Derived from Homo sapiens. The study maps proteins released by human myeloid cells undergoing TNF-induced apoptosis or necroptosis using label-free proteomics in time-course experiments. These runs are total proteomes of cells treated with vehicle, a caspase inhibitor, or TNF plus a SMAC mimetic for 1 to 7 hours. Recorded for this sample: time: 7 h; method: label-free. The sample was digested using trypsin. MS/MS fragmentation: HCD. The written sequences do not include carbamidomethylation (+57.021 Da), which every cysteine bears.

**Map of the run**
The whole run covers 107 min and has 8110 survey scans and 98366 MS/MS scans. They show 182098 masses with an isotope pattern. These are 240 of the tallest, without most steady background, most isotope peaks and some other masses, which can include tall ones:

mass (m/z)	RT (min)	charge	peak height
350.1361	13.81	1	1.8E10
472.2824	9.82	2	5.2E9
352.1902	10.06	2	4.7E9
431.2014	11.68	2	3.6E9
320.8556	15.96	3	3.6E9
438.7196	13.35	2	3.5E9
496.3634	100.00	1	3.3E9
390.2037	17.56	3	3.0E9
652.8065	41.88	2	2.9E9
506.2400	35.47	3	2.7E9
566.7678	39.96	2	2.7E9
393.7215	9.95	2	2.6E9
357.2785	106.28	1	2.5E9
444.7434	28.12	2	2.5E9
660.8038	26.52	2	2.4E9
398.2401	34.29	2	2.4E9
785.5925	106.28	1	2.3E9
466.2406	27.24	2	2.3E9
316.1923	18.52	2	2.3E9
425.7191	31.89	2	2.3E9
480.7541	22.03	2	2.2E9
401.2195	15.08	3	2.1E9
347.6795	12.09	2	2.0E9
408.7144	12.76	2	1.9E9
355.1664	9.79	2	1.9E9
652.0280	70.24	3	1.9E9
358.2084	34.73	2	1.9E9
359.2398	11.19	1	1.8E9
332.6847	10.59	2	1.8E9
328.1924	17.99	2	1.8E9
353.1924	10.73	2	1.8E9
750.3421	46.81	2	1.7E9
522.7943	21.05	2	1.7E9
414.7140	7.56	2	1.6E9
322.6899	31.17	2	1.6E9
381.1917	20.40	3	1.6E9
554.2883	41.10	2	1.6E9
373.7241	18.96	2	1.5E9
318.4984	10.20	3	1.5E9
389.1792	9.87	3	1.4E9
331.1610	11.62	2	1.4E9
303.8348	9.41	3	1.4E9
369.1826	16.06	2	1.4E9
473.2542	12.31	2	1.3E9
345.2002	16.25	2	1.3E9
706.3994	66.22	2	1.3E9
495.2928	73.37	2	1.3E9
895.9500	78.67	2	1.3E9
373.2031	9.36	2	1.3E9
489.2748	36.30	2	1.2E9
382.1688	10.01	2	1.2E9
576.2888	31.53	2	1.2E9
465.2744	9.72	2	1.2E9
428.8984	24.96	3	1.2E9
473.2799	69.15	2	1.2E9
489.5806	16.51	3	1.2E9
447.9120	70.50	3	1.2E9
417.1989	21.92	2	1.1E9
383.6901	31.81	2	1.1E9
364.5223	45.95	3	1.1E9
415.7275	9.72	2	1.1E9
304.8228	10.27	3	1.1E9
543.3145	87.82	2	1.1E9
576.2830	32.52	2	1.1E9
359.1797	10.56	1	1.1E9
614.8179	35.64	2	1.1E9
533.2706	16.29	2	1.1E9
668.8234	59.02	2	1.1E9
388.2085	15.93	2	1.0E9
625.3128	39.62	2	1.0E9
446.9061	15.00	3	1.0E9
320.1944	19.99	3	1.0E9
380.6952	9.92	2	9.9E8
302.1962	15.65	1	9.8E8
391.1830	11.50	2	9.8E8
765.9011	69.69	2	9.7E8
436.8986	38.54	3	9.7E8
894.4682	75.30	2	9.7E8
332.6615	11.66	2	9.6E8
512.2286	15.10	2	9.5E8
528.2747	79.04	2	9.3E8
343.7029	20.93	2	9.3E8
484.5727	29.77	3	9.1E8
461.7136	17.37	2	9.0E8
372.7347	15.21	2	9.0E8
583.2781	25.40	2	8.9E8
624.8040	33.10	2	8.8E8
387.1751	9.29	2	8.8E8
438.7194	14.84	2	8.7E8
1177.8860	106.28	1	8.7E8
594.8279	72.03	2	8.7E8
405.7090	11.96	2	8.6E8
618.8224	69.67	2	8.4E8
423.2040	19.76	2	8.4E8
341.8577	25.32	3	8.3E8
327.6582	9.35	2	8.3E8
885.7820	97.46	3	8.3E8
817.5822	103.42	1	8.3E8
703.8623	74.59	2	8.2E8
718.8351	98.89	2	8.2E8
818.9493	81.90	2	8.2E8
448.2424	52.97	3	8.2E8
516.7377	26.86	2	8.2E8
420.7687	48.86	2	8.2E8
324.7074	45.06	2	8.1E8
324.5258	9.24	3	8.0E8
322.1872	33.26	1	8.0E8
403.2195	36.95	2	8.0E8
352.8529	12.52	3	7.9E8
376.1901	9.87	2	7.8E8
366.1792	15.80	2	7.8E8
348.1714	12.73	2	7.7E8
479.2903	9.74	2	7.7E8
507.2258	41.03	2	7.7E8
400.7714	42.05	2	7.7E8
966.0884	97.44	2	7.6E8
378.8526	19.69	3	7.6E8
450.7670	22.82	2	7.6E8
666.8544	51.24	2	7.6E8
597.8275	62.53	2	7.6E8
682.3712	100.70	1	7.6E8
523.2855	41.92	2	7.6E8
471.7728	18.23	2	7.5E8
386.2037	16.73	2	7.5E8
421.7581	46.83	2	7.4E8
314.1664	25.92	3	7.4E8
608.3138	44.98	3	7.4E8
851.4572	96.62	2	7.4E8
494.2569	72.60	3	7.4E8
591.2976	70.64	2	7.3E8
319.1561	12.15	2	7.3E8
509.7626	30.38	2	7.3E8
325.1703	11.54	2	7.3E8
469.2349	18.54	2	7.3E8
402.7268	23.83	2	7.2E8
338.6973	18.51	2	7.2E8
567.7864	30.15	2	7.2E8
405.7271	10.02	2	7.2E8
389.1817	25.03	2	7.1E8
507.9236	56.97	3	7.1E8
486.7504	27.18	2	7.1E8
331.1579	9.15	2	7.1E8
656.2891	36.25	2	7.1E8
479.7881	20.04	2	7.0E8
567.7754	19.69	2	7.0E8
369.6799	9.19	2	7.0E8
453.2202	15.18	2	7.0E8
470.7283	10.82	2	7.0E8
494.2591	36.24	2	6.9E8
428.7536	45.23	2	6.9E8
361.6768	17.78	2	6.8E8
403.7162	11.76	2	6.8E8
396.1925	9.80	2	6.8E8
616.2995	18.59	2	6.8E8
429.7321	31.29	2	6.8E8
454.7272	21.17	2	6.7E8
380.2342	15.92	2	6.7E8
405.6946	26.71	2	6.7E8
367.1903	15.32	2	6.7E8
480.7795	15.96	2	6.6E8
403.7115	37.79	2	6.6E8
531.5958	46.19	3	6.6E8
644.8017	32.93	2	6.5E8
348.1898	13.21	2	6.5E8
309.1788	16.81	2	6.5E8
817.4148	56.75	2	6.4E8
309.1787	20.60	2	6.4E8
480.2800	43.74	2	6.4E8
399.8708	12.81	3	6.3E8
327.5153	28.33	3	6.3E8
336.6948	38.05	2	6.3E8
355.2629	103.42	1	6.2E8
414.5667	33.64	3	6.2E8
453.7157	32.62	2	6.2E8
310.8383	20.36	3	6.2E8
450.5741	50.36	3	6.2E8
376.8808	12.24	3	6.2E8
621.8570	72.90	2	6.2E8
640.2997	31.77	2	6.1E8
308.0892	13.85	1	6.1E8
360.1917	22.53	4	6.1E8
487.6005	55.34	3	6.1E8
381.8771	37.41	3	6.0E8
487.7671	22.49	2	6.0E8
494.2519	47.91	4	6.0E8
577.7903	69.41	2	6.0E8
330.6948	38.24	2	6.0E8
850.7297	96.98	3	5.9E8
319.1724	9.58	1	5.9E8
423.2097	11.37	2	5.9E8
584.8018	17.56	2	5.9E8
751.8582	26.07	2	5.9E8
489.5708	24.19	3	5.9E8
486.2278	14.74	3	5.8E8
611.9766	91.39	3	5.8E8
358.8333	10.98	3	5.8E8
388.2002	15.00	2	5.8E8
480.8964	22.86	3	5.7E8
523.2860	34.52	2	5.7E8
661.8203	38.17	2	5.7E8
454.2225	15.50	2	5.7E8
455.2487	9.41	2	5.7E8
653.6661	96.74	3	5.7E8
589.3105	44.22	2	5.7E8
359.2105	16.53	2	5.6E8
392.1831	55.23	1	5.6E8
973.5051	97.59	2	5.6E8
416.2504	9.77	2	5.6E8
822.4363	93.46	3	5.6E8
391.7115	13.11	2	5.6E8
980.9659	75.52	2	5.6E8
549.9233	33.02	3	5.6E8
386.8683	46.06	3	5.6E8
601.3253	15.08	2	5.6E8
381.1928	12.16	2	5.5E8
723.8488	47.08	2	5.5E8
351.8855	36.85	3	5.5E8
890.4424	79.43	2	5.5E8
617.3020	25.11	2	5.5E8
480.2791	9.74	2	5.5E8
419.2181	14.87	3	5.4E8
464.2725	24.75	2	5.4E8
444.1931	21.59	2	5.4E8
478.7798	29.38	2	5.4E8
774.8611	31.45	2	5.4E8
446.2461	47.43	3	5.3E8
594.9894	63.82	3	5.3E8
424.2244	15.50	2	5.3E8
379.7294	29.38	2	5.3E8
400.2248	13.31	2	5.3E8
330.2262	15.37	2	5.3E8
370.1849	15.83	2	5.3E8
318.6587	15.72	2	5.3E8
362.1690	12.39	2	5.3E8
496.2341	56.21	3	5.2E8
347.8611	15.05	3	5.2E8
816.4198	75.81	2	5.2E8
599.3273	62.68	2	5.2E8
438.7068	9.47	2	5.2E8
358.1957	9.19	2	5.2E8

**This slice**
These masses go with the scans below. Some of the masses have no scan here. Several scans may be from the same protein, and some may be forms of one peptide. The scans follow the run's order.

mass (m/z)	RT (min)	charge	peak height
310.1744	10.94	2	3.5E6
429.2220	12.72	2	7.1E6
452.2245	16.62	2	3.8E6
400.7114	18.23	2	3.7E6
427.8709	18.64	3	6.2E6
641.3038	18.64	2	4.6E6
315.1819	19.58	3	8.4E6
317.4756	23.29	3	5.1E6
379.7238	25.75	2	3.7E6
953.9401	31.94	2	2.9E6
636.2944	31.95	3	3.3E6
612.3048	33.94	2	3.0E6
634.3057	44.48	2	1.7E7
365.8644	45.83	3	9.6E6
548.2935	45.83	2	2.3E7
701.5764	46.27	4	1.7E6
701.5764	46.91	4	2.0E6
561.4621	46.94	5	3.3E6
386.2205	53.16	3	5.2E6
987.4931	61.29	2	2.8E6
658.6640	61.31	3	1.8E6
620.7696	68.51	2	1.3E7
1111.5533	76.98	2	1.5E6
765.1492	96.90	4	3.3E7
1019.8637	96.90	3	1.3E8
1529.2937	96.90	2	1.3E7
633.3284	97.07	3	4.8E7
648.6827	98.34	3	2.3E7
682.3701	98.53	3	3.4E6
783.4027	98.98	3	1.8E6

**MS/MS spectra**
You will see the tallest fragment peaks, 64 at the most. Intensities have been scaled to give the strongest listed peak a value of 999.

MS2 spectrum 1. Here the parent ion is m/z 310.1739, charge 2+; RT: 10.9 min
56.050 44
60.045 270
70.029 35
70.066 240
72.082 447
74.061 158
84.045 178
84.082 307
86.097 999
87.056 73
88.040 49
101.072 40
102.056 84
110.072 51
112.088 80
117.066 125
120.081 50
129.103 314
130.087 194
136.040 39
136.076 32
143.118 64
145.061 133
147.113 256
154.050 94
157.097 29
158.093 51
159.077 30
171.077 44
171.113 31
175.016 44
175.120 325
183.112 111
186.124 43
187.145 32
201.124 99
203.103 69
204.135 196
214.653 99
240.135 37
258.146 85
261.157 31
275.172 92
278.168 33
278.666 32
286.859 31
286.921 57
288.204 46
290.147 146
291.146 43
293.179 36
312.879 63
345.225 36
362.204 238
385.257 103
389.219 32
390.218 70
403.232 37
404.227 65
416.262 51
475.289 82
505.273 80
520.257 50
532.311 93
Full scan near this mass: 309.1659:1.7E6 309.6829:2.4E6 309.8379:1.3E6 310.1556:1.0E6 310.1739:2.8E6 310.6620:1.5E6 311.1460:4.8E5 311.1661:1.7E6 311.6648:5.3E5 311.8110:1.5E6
Fragment matches:
y1 147.113
y2 204.135
y3 275.172
y4 362.204
y5 475.289
y6 532.311
b2 145.061
b3 258.146
y1-H2O 129.103
y1-NH3 130.087
y2-H2O 186.124
b3-H2O 240.135
a1 60.045
a2 117.066
immonium K-NH3 84.082
immonium L/I 86.097
Match: SGLSAGK (confident, 99%)

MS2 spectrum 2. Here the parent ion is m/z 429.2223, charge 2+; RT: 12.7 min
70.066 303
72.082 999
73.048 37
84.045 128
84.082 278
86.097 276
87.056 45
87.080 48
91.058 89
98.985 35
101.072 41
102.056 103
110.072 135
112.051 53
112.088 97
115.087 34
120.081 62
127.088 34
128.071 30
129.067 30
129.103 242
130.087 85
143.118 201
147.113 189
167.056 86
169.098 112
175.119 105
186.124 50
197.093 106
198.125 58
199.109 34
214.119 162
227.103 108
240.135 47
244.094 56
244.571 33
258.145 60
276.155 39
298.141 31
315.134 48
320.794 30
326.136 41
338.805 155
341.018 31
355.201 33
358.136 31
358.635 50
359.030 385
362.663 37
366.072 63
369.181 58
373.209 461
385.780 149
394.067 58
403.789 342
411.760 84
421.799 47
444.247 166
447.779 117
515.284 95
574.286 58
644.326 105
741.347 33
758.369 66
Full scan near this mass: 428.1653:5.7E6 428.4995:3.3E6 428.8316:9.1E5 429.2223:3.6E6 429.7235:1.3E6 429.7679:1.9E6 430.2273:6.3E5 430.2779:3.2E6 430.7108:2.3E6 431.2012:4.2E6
Fragment matches:
y1 147.113
y2 276.155
y3 373.209
y4 444.247
y5 515.284
y5^2+ 258.145
y6 644.326
y7 758.369
b2 214.119
y1-H2O 129.103
y1-NH3 130.087
y3-H2O 355.201
y7-NH3 741.347
b2-NH3 197.093
b3-NH3 326.136
a2 186.124
AP internal 169.098
PE-CO internal 199.109
PE internal 227.103
AAP internal 240.135
NE internal 244.094
APE internal 298.141
EAAP internal 369.181
immonium P 70.066
immonium V 72.082
immonium E-H2O 84.045
immonium K-NH3 84.082
immonium N 87.056
immonium E 102.056
Match: VNEAAPEK (confident, 99%)

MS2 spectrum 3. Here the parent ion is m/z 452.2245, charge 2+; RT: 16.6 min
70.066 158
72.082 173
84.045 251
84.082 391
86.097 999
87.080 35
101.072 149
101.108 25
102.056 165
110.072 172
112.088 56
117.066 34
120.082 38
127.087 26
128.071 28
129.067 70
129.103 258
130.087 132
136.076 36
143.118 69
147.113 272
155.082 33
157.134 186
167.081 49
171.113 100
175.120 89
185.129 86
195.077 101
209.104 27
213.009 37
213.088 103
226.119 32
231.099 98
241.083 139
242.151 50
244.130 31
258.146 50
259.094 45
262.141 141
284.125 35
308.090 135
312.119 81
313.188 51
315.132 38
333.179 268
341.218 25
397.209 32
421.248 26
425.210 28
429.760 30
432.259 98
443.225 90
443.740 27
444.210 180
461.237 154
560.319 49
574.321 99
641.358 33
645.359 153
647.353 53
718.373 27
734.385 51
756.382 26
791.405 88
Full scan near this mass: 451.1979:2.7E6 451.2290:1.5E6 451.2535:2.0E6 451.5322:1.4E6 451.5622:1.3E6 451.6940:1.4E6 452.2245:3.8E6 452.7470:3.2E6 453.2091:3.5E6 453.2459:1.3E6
Fragment matches:
y1 147.113
y2 262.141
y3 333.179
y4 461.237
y5 574.321
y6 645.359
b2 259.094
y1-H2O 129.103
y1-NH3 130.087
y2-H2O 244.130
y4-NH3 444.210
b2-H2O 241.083
b3-H2O 312.119
a1 102.056
a2 231.099
precursor-H2O^2+ 443.225
AL-CO internal 157.134
AL internal 185.129
LQ internal 242.151
ALQ internal 313.188
QAD internal 315.132
immonium E-H2O 84.045
immonium K-NH3 84.082
immonium L/I 86.097
immonium Q 101.072
immonium K 101.108
Match: EEALQADK (confident, 99%)

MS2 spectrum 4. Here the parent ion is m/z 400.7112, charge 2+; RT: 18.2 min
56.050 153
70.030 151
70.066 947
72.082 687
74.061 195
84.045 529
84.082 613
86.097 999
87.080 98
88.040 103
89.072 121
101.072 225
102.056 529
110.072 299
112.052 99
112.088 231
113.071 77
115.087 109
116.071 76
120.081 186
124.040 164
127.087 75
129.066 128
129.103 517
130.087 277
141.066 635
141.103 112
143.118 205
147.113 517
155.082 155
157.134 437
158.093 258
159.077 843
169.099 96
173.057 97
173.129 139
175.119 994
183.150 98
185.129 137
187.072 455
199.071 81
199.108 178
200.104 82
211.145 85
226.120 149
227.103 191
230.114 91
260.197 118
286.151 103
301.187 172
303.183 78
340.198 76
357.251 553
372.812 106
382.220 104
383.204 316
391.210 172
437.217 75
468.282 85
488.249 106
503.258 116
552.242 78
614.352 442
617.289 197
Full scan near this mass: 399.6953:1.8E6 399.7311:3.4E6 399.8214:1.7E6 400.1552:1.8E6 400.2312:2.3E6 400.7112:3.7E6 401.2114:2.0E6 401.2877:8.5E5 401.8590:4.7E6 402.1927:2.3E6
Fragment matches:
y1 147.113
y2 260.197
y3 357.251
y6 614.352
b2 187.072
y1-H2O 129.103
y1-NH3 130.087
y4-H2O 468.282
a2 159.077
immonium P 70.066
immonium E-H2O 84.045
immonium K-NH3 84.082
immonium L/I 86.097
immonium E 102.056
Match: GEGAEPLK (fairly confident, 95%)

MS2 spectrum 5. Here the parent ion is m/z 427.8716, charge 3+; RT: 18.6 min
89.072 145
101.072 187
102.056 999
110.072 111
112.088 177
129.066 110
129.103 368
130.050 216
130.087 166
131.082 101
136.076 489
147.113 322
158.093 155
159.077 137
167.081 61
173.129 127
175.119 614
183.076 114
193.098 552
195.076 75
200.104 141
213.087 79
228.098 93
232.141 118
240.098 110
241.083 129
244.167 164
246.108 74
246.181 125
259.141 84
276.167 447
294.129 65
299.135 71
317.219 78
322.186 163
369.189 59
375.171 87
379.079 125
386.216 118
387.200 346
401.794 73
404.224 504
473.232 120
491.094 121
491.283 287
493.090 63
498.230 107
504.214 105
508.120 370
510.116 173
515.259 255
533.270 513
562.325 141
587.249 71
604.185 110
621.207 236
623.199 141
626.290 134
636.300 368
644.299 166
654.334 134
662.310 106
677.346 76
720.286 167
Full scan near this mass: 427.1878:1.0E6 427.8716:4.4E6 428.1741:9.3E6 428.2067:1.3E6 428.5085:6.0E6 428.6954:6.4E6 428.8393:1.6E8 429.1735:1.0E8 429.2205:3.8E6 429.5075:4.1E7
Fragment matches:
y1 147.113
y2 246.181
y3 317.219
y5 491.283
y6 562.325
y7 677.346
b3 375.171
b4 504.214
b6 720.286
y1-H2O 129.103
y1-NH3 130.087
b5-H2O 587.249
b5-H2O^2+ 294.129
immonium E 102.056
Match: KMDETDASSAVK (fairly confident, 90%)

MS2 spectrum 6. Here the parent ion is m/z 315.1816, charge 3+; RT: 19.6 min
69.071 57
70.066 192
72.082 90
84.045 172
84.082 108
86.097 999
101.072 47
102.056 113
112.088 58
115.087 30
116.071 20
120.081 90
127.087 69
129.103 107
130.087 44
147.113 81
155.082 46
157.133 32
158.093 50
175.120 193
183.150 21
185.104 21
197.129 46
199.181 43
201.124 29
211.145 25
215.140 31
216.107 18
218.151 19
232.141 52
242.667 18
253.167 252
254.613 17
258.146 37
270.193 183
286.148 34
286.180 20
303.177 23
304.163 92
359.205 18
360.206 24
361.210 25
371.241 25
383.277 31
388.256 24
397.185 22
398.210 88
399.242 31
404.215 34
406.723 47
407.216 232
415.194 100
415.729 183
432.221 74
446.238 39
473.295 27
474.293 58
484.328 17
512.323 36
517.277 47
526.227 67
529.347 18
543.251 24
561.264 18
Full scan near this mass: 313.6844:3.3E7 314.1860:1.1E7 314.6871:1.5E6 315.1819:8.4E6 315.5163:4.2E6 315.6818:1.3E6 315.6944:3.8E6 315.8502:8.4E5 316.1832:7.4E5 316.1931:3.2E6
Fragment matches:
y1 175.120
y2 304.163
y3 432.221
y4 561.264
y6^2+ 415.729
b2 270.193
b3 383.277
b4 512.323
y1-NH3 158.093
y2-H2O 286.148
y3-NH3 415.194
y4-H2O 543.251
y6-H2O^2+ 406.723
y6-NH3^2+ 407.216
b2-NH3 253.167
b2-NH3^2+ 127.087
a4 484.328
immonium E-H2O 84.045
immonium L/I 86.097
immonium Q 101.072
immonium E 102.056
immonium R-NH3 112.088
Match: LRLEQER (tentative, 50%) or IRIEQER (tentative, 50%)

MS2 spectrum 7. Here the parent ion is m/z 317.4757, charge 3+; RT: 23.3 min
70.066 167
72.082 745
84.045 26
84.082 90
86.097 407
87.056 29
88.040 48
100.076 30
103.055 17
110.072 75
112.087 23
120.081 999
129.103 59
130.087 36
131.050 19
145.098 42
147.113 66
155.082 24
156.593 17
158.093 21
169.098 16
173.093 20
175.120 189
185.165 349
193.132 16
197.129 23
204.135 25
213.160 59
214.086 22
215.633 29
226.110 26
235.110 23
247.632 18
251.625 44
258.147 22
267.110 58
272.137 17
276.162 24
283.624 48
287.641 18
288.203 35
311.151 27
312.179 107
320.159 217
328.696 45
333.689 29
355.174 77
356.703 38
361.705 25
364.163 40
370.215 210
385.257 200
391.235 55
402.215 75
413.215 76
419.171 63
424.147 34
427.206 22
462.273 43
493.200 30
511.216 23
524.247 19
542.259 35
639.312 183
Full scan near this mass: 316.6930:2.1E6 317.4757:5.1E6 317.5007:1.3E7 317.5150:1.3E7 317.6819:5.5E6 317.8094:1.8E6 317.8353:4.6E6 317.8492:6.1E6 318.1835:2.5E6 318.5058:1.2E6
Fragment matches:
y1 175.120
y2 312.179
y2^2+ 156.593
y3 427.206
y4^2+ 287.641
y1-NH3 158.093
immonium N 87.056
immonium D 88.040
immonium H 110.072
immonium R-NH3 112.087
immonium F 120.081
Match: FNDFDHR (fairly confident, 95%)

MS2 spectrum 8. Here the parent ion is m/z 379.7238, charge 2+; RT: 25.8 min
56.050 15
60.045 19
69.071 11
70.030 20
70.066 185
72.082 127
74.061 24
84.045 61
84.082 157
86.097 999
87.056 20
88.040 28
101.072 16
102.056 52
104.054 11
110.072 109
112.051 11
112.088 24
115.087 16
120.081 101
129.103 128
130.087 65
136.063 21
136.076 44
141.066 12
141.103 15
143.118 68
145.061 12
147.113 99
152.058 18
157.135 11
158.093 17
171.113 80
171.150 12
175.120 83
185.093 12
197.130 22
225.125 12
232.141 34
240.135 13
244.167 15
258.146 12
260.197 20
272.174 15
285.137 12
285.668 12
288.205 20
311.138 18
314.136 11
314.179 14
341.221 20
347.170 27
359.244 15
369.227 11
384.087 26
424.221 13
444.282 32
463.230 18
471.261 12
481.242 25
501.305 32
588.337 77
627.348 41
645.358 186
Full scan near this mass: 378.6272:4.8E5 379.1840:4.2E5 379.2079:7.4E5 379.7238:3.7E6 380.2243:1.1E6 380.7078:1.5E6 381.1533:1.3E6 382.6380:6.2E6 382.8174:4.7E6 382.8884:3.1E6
Fragment matches:
y1 147.113
y2 260.197
y4 444.282
y5 501.305
y6 588.337
y7 645.358
b2 171.113
b3 258.146
y1-H2O 129.103
y1-NH3 130.087
y6-H2O^2+ 285.668
y7-H2O 627.348
y7-H2O^2+ 314.179
b3-H2O 240.135
b6-H2O 481.242
a2 143.118
GS internal 145.061
PS internal 185.093
immonium S 60.045
immonium P 70.066
immonium K-NH3 84.082
immonium L/I 86.097
Match: LGSGPSIK (confident, 99%)

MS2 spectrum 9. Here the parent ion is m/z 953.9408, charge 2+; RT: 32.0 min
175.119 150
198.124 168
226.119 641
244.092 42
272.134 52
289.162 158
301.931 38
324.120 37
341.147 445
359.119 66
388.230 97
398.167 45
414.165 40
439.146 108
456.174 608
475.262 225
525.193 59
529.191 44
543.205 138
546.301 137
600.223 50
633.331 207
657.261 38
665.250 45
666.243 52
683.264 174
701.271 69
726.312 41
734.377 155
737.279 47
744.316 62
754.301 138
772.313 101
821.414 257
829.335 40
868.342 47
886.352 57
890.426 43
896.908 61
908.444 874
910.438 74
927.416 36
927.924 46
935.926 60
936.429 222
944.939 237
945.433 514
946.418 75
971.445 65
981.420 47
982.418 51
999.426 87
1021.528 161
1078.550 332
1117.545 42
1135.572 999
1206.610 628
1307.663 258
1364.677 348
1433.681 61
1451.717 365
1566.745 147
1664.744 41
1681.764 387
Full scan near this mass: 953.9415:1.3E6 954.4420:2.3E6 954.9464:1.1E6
Fragment matches:
y1 175.119
y2 289.162
y3 388.230
y4 475.262
y5 546.301
y6 633.331
y7 734.377
y8 821.414
y9 908.444
y10 1021.528
y11 1078.550
y12 1135.572
y13 1206.610
y14 1307.663
y15 1364.677
y16 1451.717
y17 1566.745
y18 1681.764
b2 226.119
b3 341.147
b4 456.174
b5 543.205
b6 600.223
b7 701.271
b8 772.313
b9 829.335
b10 886.352
y2-NH3 272.134
y9-H2O 890.426
y18-NH3 1664.744
y19-NH3^2+ 896.908
b3-NH3 324.120
b4-NH3 439.146
b5-H2O 525.193
b7-H2O 683.264
b8-H2O 754.301
b10-H2O 868.342
b11-H2O 981.420
b11-NH3 982.418
a2 198.124
a8 744.316
precursor-H2O^2+ 944.939
precursor-NH3^2+ 945.433
QD internal 244.092
QDD internal 359.119
Match: PQDDSGTAGGISSTSASVNR (confident, 99%)

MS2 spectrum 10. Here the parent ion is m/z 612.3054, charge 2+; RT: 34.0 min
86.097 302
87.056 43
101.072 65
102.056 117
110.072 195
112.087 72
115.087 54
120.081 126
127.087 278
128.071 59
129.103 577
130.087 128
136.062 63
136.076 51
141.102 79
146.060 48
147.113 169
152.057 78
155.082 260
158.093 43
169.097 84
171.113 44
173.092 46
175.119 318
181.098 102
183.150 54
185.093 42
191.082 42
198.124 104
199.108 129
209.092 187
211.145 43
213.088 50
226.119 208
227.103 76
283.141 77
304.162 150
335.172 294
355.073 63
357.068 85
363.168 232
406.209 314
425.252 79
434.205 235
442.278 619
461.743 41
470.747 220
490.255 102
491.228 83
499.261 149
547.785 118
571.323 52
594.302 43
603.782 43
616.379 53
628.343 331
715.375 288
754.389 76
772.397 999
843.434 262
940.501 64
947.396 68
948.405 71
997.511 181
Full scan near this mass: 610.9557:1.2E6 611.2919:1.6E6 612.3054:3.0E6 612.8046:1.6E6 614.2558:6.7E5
Fragment matches:
y1 175.119
y4 442.278
y5 571.323
y6 628.343
y7 715.375
y8 772.397
y9 843.434
y10^2+ 470.747
y11 997.511
y11^2+ 499.261
y12^2+ 547.785
b2 227.103
y1-NH3 158.093
y4-NH3 425.252
y8-H2O 754.389
y10-H2O^2+ 461.743
y11-H2O^2+ 490.255
b2-H2O 209.092
b4-H2O 363.168
b5-H2O 434.205
b6-H2O 491.228
a1 102.056
a2 199.108
PG-CO internal 127.087
PA-CO internal 141.102
PG internal 155.082
PA internal 169.097
GL internal 171.113
GPA internal 226.119
GPAG internal 283.141
immonium L/I 86.097
immonium R-NH3 112.087
Match: EPGPAGSGEPGLR (confident, 99%)

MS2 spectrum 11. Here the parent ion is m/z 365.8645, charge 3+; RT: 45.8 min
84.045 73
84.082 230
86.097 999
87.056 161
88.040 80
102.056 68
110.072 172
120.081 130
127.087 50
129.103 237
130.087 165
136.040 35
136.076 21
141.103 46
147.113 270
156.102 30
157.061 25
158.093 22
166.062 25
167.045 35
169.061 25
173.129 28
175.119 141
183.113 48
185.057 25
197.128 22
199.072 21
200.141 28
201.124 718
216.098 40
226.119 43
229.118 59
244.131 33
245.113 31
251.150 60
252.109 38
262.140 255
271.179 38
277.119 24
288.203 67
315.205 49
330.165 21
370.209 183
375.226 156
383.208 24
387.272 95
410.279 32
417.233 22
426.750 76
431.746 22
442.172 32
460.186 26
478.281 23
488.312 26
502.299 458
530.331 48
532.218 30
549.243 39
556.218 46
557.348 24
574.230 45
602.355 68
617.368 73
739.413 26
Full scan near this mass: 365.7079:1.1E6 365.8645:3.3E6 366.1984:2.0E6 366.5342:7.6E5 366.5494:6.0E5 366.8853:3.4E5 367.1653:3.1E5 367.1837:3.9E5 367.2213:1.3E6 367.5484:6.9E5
Fragment matches:
y1 147.113
y2 262.140
y3 375.226
y4 488.312
y5 602.355
y6 739.413
y6^2+ 370.209
y7^2+ 426.750
y1-H2O 129.103
y1-NH3 130.087
y2-H2O 244.131
y2-NH3 245.113
a1 87.056
a2 216.098
LD-CO internal 201.124
LD internal 229.118
LH internal 251.150
HN internal 252.109
LHNL internal 478.281
immonium E-H2O 84.045
immonium K-NH3 84.082
immonium L/I 86.097
immonium D 88.040
immonium E 102.056
immonium H 110.072
Match: NELHNLLDK (confident, 99%)

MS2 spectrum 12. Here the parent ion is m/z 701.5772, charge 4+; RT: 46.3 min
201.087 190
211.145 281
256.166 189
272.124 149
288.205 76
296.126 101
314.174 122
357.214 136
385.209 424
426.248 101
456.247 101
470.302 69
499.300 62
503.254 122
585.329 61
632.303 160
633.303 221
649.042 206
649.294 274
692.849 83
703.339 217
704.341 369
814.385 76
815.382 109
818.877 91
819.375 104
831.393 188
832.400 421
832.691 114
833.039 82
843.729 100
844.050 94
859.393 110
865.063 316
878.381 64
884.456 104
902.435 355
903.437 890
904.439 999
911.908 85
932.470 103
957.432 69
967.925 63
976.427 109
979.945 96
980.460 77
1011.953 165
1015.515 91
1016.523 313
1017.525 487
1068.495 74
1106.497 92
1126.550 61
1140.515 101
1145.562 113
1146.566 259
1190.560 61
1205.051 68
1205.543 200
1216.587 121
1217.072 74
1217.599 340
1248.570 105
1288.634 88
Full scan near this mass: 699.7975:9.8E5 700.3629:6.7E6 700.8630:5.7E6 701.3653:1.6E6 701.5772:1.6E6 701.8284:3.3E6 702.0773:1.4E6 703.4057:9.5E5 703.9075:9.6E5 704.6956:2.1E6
Fragment matches:
y5 585.329
y8 932.470
y10 1190.560
y14^2+ 818.877
y16^2+ 911.908
y17^2+ 976.427
y18^2+ 1011.953
y19^2+ 1068.495
y21^2+ 1140.515
y22^2+ 1205.051
y23^2+ 1248.570
y23^3+ 832.691
y24^3+ 865.063
y24^4+ 649.042
b2 211.145
b14^2+ 703.339
y10-CH4SO 1126.550
y17-NH3^2+ 967.925
y18-CH4SO^2+ 979.945
y24^4+ 13C 649.294
y14^2+ 13C 819.375
Match: PLPSEGSLAEADHTAHEEM(ox)EAHTTVK (fairly confident, 90%)

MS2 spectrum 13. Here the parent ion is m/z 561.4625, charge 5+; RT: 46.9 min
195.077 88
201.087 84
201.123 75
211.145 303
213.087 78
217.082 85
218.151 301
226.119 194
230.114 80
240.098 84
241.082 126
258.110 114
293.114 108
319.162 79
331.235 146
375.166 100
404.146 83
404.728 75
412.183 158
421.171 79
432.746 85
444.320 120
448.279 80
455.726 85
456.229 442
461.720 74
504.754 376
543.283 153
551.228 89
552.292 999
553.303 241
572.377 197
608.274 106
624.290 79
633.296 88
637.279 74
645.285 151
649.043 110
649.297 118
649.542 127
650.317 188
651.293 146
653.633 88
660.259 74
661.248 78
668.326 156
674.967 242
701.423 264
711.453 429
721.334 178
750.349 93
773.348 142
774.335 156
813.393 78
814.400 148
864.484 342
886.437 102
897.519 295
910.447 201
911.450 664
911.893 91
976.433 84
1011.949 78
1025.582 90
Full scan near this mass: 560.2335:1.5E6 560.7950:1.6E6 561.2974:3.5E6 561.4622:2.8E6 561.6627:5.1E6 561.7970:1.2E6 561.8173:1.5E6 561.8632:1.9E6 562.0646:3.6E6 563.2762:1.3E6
Same neutral mass as scan 12, in a different charge state. Shared peaks include that scan's b2, y17^2+ and y18^2+.
Fragment matches:
y4 448.279
y13^2+ 750.349
y16^3+ 608.274
y17^2+ 976.433
y17^3+ 651.293
y18^2+ 1011.949
y18^3+ 674.967
b2 211.145
b7 668.326
b7-H2O 650.317
Match: PLPSEGSLAEADHTAHEEM(ox)EAHTTVK (fairly confident, 90%)

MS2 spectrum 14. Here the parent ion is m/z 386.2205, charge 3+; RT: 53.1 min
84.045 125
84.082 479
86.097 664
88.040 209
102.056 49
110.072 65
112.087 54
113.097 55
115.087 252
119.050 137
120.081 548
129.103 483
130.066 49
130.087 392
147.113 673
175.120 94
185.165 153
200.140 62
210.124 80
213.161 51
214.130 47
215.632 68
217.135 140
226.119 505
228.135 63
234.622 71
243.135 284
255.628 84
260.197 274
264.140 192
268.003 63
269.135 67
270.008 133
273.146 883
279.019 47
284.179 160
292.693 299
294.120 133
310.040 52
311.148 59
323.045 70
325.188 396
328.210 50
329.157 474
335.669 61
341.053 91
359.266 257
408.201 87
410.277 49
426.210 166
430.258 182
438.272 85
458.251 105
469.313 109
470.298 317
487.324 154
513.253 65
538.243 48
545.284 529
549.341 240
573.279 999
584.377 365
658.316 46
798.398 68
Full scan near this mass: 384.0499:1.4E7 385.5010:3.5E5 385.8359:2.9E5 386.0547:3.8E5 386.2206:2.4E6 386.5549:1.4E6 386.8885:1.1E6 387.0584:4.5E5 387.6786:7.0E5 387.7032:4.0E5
Fragment matches:
y1 147.113
y2 260.197
y3 359.266
y4 487.324
y5 584.377
y5^2+ 292.693
b3 329.157
b4 426.210
b5 573.279
b6^2+ 335.669
b7 798.398
y1-H2O 129.103
y1-NH3 130.087
y4-H2O 469.313
y4-NH3 470.298
y5-NH3^2+ 284.179
b3-H2O 311.148
b4-H2O 408.201
a1 88.040
a5 545.284
VI-CO internal 185.165
QV-CO internal 200.140
VI internal 213.161
GR internal 214.130
PQ internal 226.119
QV internal 228.135
PQV internal 325.188
PQVI internal 438.272
GRPF internal 458.251
immonium Q-NH3 84.045
immonium K-NH3 84.082
immonium L/I 86.097
immonium R-NH3 112.087
immonium F 120.081
Match: DGRPFPQVIK (confident, 99%)

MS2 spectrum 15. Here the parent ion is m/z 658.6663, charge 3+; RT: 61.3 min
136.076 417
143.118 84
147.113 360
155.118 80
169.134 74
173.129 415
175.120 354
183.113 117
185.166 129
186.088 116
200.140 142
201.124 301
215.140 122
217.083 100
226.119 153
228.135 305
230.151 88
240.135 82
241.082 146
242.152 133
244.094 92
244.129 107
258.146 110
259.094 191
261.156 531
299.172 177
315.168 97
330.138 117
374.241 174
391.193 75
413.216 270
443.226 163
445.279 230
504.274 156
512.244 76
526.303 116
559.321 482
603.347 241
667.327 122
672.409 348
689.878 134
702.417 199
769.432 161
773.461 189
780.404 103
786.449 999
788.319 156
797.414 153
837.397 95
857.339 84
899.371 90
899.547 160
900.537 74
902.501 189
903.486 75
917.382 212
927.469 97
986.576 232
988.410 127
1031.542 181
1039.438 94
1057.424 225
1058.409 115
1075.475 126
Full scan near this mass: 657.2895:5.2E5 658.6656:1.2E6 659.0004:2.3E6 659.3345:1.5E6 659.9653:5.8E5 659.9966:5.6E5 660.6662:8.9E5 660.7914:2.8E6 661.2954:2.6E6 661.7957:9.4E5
Fragment matches:
y1 147.113
y2 261.156
y3 374.241
y4 445.279
y5 559.321
y6 672.409
y7 786.449
b2 201.124
b3 258.146
b4 315.168
b5 443.226
b9 917.382
y2-NH3 244.129
b2-H2O 183.113
b3-H2O 240.135
b6-H2O 512.244
b9-H2O 899.371
a2 173.129
a3 230.151
GQ internal 186.088
IN-CO internal 200.140
SE internal 217.083
IN internal 228.135
EE-H2O internal 241.082
EE internal 259.094
LNA internal 299.172
NLNA internal 413.216
Match: LSGGQSEEEASINLNAINK (confident, 99%)

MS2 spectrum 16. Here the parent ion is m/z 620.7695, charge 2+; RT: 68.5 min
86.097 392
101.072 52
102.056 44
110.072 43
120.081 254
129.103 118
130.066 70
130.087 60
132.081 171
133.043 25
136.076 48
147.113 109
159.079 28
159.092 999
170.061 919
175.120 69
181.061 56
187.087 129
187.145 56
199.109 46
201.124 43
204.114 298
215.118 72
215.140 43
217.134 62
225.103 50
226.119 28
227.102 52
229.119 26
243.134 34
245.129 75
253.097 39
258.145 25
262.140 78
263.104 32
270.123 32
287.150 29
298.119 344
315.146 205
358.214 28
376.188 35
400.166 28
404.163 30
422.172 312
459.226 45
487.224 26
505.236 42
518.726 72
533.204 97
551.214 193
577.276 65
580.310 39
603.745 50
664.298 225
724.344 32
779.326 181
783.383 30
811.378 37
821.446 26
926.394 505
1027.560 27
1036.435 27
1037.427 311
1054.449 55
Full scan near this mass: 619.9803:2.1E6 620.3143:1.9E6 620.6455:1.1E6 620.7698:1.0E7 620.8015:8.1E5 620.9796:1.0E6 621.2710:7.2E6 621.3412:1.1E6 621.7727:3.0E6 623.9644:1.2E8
Fragment matches:
y1 147.113
y2 262.140
y3 422.172
y4 551.214
y5 664.298
y6 779.326
y7 926.394
y8 1054.449
b2 315.146
y1-H2O 129.103
y1-NH3 130.087
y3-H2O 404.163
y4-H2O 533.204
y8-H2O 1036.435
y8-NH3 1037.427
y8-H2O^2+ 518.726
b2-NH3 298.119
a2 287.150
DI-CO internal 201.124
IE-CO internal 215.140
DI internal 229.119
IE internal 243.134
FD internal 263.104
FDI internal 376.188
immonium L/I 86.097
immonium Q 101.072
immonium E 102.056
immonium F 120.081
immonium C(cam) 133.043
immonium W 159.092
Match: WQFDIECDK (confident, 99%)
Probable co-eluting peptide: RFGSEFSPELQASFQK (3+, m/z 619.98): b5 577.276, y5 580.310, b6 724.344, b7 811.378

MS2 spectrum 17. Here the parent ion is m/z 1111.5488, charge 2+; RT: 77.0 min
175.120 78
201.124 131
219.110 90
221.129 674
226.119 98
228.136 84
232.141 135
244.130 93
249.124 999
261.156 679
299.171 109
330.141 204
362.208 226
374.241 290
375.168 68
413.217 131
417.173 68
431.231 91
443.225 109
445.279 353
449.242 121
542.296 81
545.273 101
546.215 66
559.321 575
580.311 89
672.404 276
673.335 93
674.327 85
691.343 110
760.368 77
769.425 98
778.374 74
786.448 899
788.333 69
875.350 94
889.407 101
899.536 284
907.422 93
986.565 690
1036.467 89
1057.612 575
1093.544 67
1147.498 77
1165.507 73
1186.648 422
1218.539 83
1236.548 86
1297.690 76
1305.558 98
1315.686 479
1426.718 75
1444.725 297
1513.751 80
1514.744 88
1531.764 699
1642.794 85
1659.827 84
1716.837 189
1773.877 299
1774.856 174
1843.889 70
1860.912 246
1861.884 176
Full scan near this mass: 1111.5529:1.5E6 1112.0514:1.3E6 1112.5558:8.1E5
Against scan 15, the neutral mass is about 248.11 Da heavier. The peaks in common include that scan's y2, y3, y4, y5, y6 and y7. Moved by the same mass: that scan's b5 to 691.343 (b7 here), b9 to 1165.507 (b11 here).
Fragment matches:
y2 261.156
y3 374.241
y4 445.279
y5 559.321
y6 672.404
y7 786.448
y8 899.536
y9 986.565
y10 1057.612
y11 1186.648
y12 1315.686
y13 1444.725
y14 1531.764
y15 1659.827
y16 1716.837
y17 1773.877
y18 1860.912
b2 249.124
b3 362.208
b4 449.242
b7 691.343
b8 778.374
b9 907.422
b10 1036.467
b11 1165.507
b12 1236.548
y2-NH3 244.130
y5-NH3 542.296
y7-NH3 769.425
y12-H2O 1297.690
y13-H2O 1426.718
y14-H2O 1513.751
y14-NH3 1514.744
y15-NH3 1642.794
y18-NH3 1843.889
b4-H2O 431.231
b6-H2O 545.273
b7-H2O 673.335
b8-H2O 760.368
b9-H2O 889.407
b11-H2O 1147.498
b12-H2O 1218.539
b13-H2O 1305.558
a2 221.129
LS internal 201.124
IN internal 228.136
LNA internal 299.171
SGGQ internal 330.141
NLNA internal 413.217
Match: TFLSGGQSEEEASINLNAINK (confident, 99%)

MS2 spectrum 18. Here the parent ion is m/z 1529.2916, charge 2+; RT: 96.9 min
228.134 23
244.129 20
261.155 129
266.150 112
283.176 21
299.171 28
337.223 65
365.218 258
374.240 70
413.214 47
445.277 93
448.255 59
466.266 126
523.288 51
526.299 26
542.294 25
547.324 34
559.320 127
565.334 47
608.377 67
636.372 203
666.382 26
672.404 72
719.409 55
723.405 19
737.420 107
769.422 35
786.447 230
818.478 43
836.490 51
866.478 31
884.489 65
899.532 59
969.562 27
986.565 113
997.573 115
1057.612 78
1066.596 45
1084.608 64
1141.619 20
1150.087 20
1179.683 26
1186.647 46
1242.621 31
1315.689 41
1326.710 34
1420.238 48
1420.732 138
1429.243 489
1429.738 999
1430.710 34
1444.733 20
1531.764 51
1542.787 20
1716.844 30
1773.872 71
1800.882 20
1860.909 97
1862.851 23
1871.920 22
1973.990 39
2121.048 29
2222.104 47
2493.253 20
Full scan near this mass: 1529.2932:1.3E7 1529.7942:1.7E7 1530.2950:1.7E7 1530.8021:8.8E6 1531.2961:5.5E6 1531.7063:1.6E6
Against scan 17, the neutral mass is about 835.49 Da heavier. Shared peaks include scan 17's y10, y11, y12, y13, y14, y16, y17 and y18. Moved by the same mass: that scan's b2 to 1084.608 (b11 here), b10 to 1871.920 (b19 here).
Fragment matches:
y2 261.155
y3 374.240
y4 445.277
y5 559.320
y6 672.404
y7 786.447
y8 899.532
y9 986.565
y10 1057.612
y11 1186.647
y12 1315.689
y13 1444.733
y14 1531.764
y16 1716.844
y17 1773.872
y18 1860.909
y19 1973.990
y20 2121.048
y21 2222.104
y24 2493.253
y28^2+ 1429.243
b5 466.266
b6 565.334
b7 666.382
b8 723.405
b9 836.490
b11 1084.608
b19 1871.920
y2-NH3 244.129
y5-NH3 542.294
y7-NH3 769.422
y28-H2O^2+ 1420.238
y28-NH3^2+ 1420.732
b5-H2O 448.255
b6-H2O 547.324
b9-H2O 818.478
b11-H2O 1066.596
b12-H2O 1179.683
IN internal 228.134
PPA internal 266.150
LNA internal 299.171
VPPA internal 365.218
NLNA internal 413.214
PPAVTG internal 523.288
y28^2+ 13C 1429.738
Match: TVPPAVTGITFLSGGQSEEEASINLNAINK (confident, 99%)

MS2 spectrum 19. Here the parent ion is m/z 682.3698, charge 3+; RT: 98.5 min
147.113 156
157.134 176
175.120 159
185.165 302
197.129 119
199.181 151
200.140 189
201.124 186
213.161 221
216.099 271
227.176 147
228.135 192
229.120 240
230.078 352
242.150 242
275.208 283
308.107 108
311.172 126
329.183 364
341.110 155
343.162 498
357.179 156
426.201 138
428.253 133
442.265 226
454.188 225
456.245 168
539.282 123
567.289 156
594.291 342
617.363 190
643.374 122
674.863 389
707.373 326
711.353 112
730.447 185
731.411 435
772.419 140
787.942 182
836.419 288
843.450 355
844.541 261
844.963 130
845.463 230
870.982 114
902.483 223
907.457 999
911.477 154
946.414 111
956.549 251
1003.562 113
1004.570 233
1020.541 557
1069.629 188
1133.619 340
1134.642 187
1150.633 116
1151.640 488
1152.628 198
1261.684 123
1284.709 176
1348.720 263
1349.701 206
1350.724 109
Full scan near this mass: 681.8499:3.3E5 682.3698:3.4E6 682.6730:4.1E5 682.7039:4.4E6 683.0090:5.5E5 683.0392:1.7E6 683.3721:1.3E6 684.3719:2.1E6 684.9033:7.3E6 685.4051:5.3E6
Fragment matches:
y1 147.113
y2 275.208
y5 594.291
y6 707.373
y7 836.419
y8 907.457
y9 1020.541
y10 1133.619
y11 1261.684
y12 1348.720
y12^2+ 674.863
y13^2+ 731.411
y14^2+ 787.942
y15^2+ 844.963
y16^2+ 902.483
b3 242.150
b4 357.179
y6-CH4SO 643.374
y7-CH4SO 772.419
y9-CH4SO 956.549
y10-CH4SO 1069.629
b5-NH3 454.188
a4 329.183
LDN internal 343.162
NLLS internal 428.253
LLSQ internal 442.265
LDNL internal 456.245
y15^2+ 13C 845.463
Match: GALDNLLSQLIAELGM(ox)DKK (confident, 99%)

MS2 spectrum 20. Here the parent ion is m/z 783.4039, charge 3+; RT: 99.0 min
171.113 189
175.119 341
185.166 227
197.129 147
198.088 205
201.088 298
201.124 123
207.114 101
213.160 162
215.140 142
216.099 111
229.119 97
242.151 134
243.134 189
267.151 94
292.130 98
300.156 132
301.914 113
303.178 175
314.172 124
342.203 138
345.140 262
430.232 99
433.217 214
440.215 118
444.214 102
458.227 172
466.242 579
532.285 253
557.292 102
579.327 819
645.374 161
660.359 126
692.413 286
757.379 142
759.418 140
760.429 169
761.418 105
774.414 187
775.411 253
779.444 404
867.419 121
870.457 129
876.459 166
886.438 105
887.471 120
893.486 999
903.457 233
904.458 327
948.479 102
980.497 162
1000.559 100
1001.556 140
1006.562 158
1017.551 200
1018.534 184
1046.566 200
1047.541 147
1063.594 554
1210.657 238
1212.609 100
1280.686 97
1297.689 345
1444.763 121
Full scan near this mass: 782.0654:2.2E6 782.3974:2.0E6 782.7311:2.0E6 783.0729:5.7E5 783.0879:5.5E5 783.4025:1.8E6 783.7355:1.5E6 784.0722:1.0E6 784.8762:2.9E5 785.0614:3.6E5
Fragment matches:
y1 175.119
y2 303.178
y3 466.242
y4 579.327
y5 692.413
y6 779.444
y7 893.486
y8 1006.562
y9 1063.594
y10 1210.657
y11 1297.689
y12 1444.763
b3 216.099
b4 345.140
b5 458.227
b6 557.292
b8 757.379
b9 904.458
y7-NH3 876.459
y9-NH3 1046.566
y11-NH3 1280.686
b3-H2O 198.088
b5-H2O 440.215
b9-H2O 886.438
a5 430.232
VA internal 171.113
IV-CO internal 185.166
AE internal 201.088
SI internal 201.124
IV internal 213.160
EI-CO internal 215.140
EI internal 243.134
YQ internal 292.130
VAE internal 300.156
AEI internal 314.172
EIV internal 342.203
Match: GSAEIVAEFFSFGINSILYQR (confident, 99%)

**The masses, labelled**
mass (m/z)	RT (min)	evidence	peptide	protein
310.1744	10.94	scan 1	SGLSAGK	MBD2
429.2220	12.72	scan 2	VNEAAPEK	UBR4
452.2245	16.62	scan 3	EEALQADK	UBR4
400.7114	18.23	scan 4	GEGAEPLK	NTHL1
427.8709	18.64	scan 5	KMDETDASSAVK	TARDBP
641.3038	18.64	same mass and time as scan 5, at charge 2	KMDETDASSAVK	TARDBP
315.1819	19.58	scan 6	LRLEQER (I or L uncertain)	SLTM (or a close relative)
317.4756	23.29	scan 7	FNDFDHR	SLTM
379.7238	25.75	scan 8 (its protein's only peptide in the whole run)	LGSGPSIK	PTTG1 (or a close relative) (rests on one peptide)
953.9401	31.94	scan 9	PQDDSGTAGGISSTSASVNR	UBR4
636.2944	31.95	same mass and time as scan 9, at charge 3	PQDDSGTAGGISSTSASVNR	UBR4
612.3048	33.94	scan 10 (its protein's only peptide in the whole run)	EPGPAGSGEPGLR	KLF13 (rests on one peptide)
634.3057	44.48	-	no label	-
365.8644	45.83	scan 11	NELHNLLDK	ARL8B (or a close relative)
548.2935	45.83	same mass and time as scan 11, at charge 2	NELHNLLDK	ARL8B (or a close relative)
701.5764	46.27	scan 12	PLPSEGSLAEADHTAHEEM(ox)EAHTTVK	SLTM
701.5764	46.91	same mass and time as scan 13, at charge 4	PLPSEGSLAEADHTAHEEM(ox)EAHTTVK	SLTM
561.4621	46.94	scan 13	PLPSEGSLAEADHTAHEEM(ox)EAHTTVK	SLTM
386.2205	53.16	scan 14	DGRPFPQVIK	ALDOA
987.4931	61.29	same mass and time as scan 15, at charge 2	LSGGQSEEEASINLNAINK	ALDOA
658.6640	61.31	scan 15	LSGGQSEEEASINLNAINK	ALDOA
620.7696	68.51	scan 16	WQFDIECDK	MAD2L1
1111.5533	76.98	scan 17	TFLSGGQSEEEASINLNAINK	ALDOA
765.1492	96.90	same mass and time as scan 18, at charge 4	TVPPAVTGITFLSGGQSEEEASINLNAINK	ALDOA
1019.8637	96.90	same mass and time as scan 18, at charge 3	TVPPAVTGITFLSGGQSEEEASINLNAINK	ALDOA
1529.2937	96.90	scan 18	TVPPAVTGITFLSGGQSEEEASINLNAINK	ALDOA
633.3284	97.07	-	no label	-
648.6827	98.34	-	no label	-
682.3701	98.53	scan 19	GALDNLLSQLIAELGM(ox)DKK	UBR4
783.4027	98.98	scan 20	GSAEIVAEFFSFGINSILYQR	MAD2L1

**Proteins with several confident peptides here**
- Scans 2, 3, 9 and 19: 4 peptides of E3 ubiquitin-protein ligase UBR4 (UBR4, Q5T4S7). These scans cover residues 2392-2399, 3019-3037 and 3767-3794 of its 5183 residues.
- Scans 6, 7, 12 and 13: 3 peptides of SAFB-like transcription modulator (SLTM, Q9NWH9). These scans cover residues 211-236, 689-695 and 768-774 of its 1034 residues. 1 of the peptides could also come from a close relative.
- Scans 14, 15, 17 and 18: 4 peptides of Fructose-bisphosphate aldolase A (ALDOA, P04075). These scans cover residues 90-99 and 260-289 of its 364 residues.
- Scans 16 and 20: 2 peptides of Mitotic spindle assembly checkpoint protein MAD2A (MAD2L1, Q13257). These scans cover residues 15-35 and 100-108 of its 205 residues.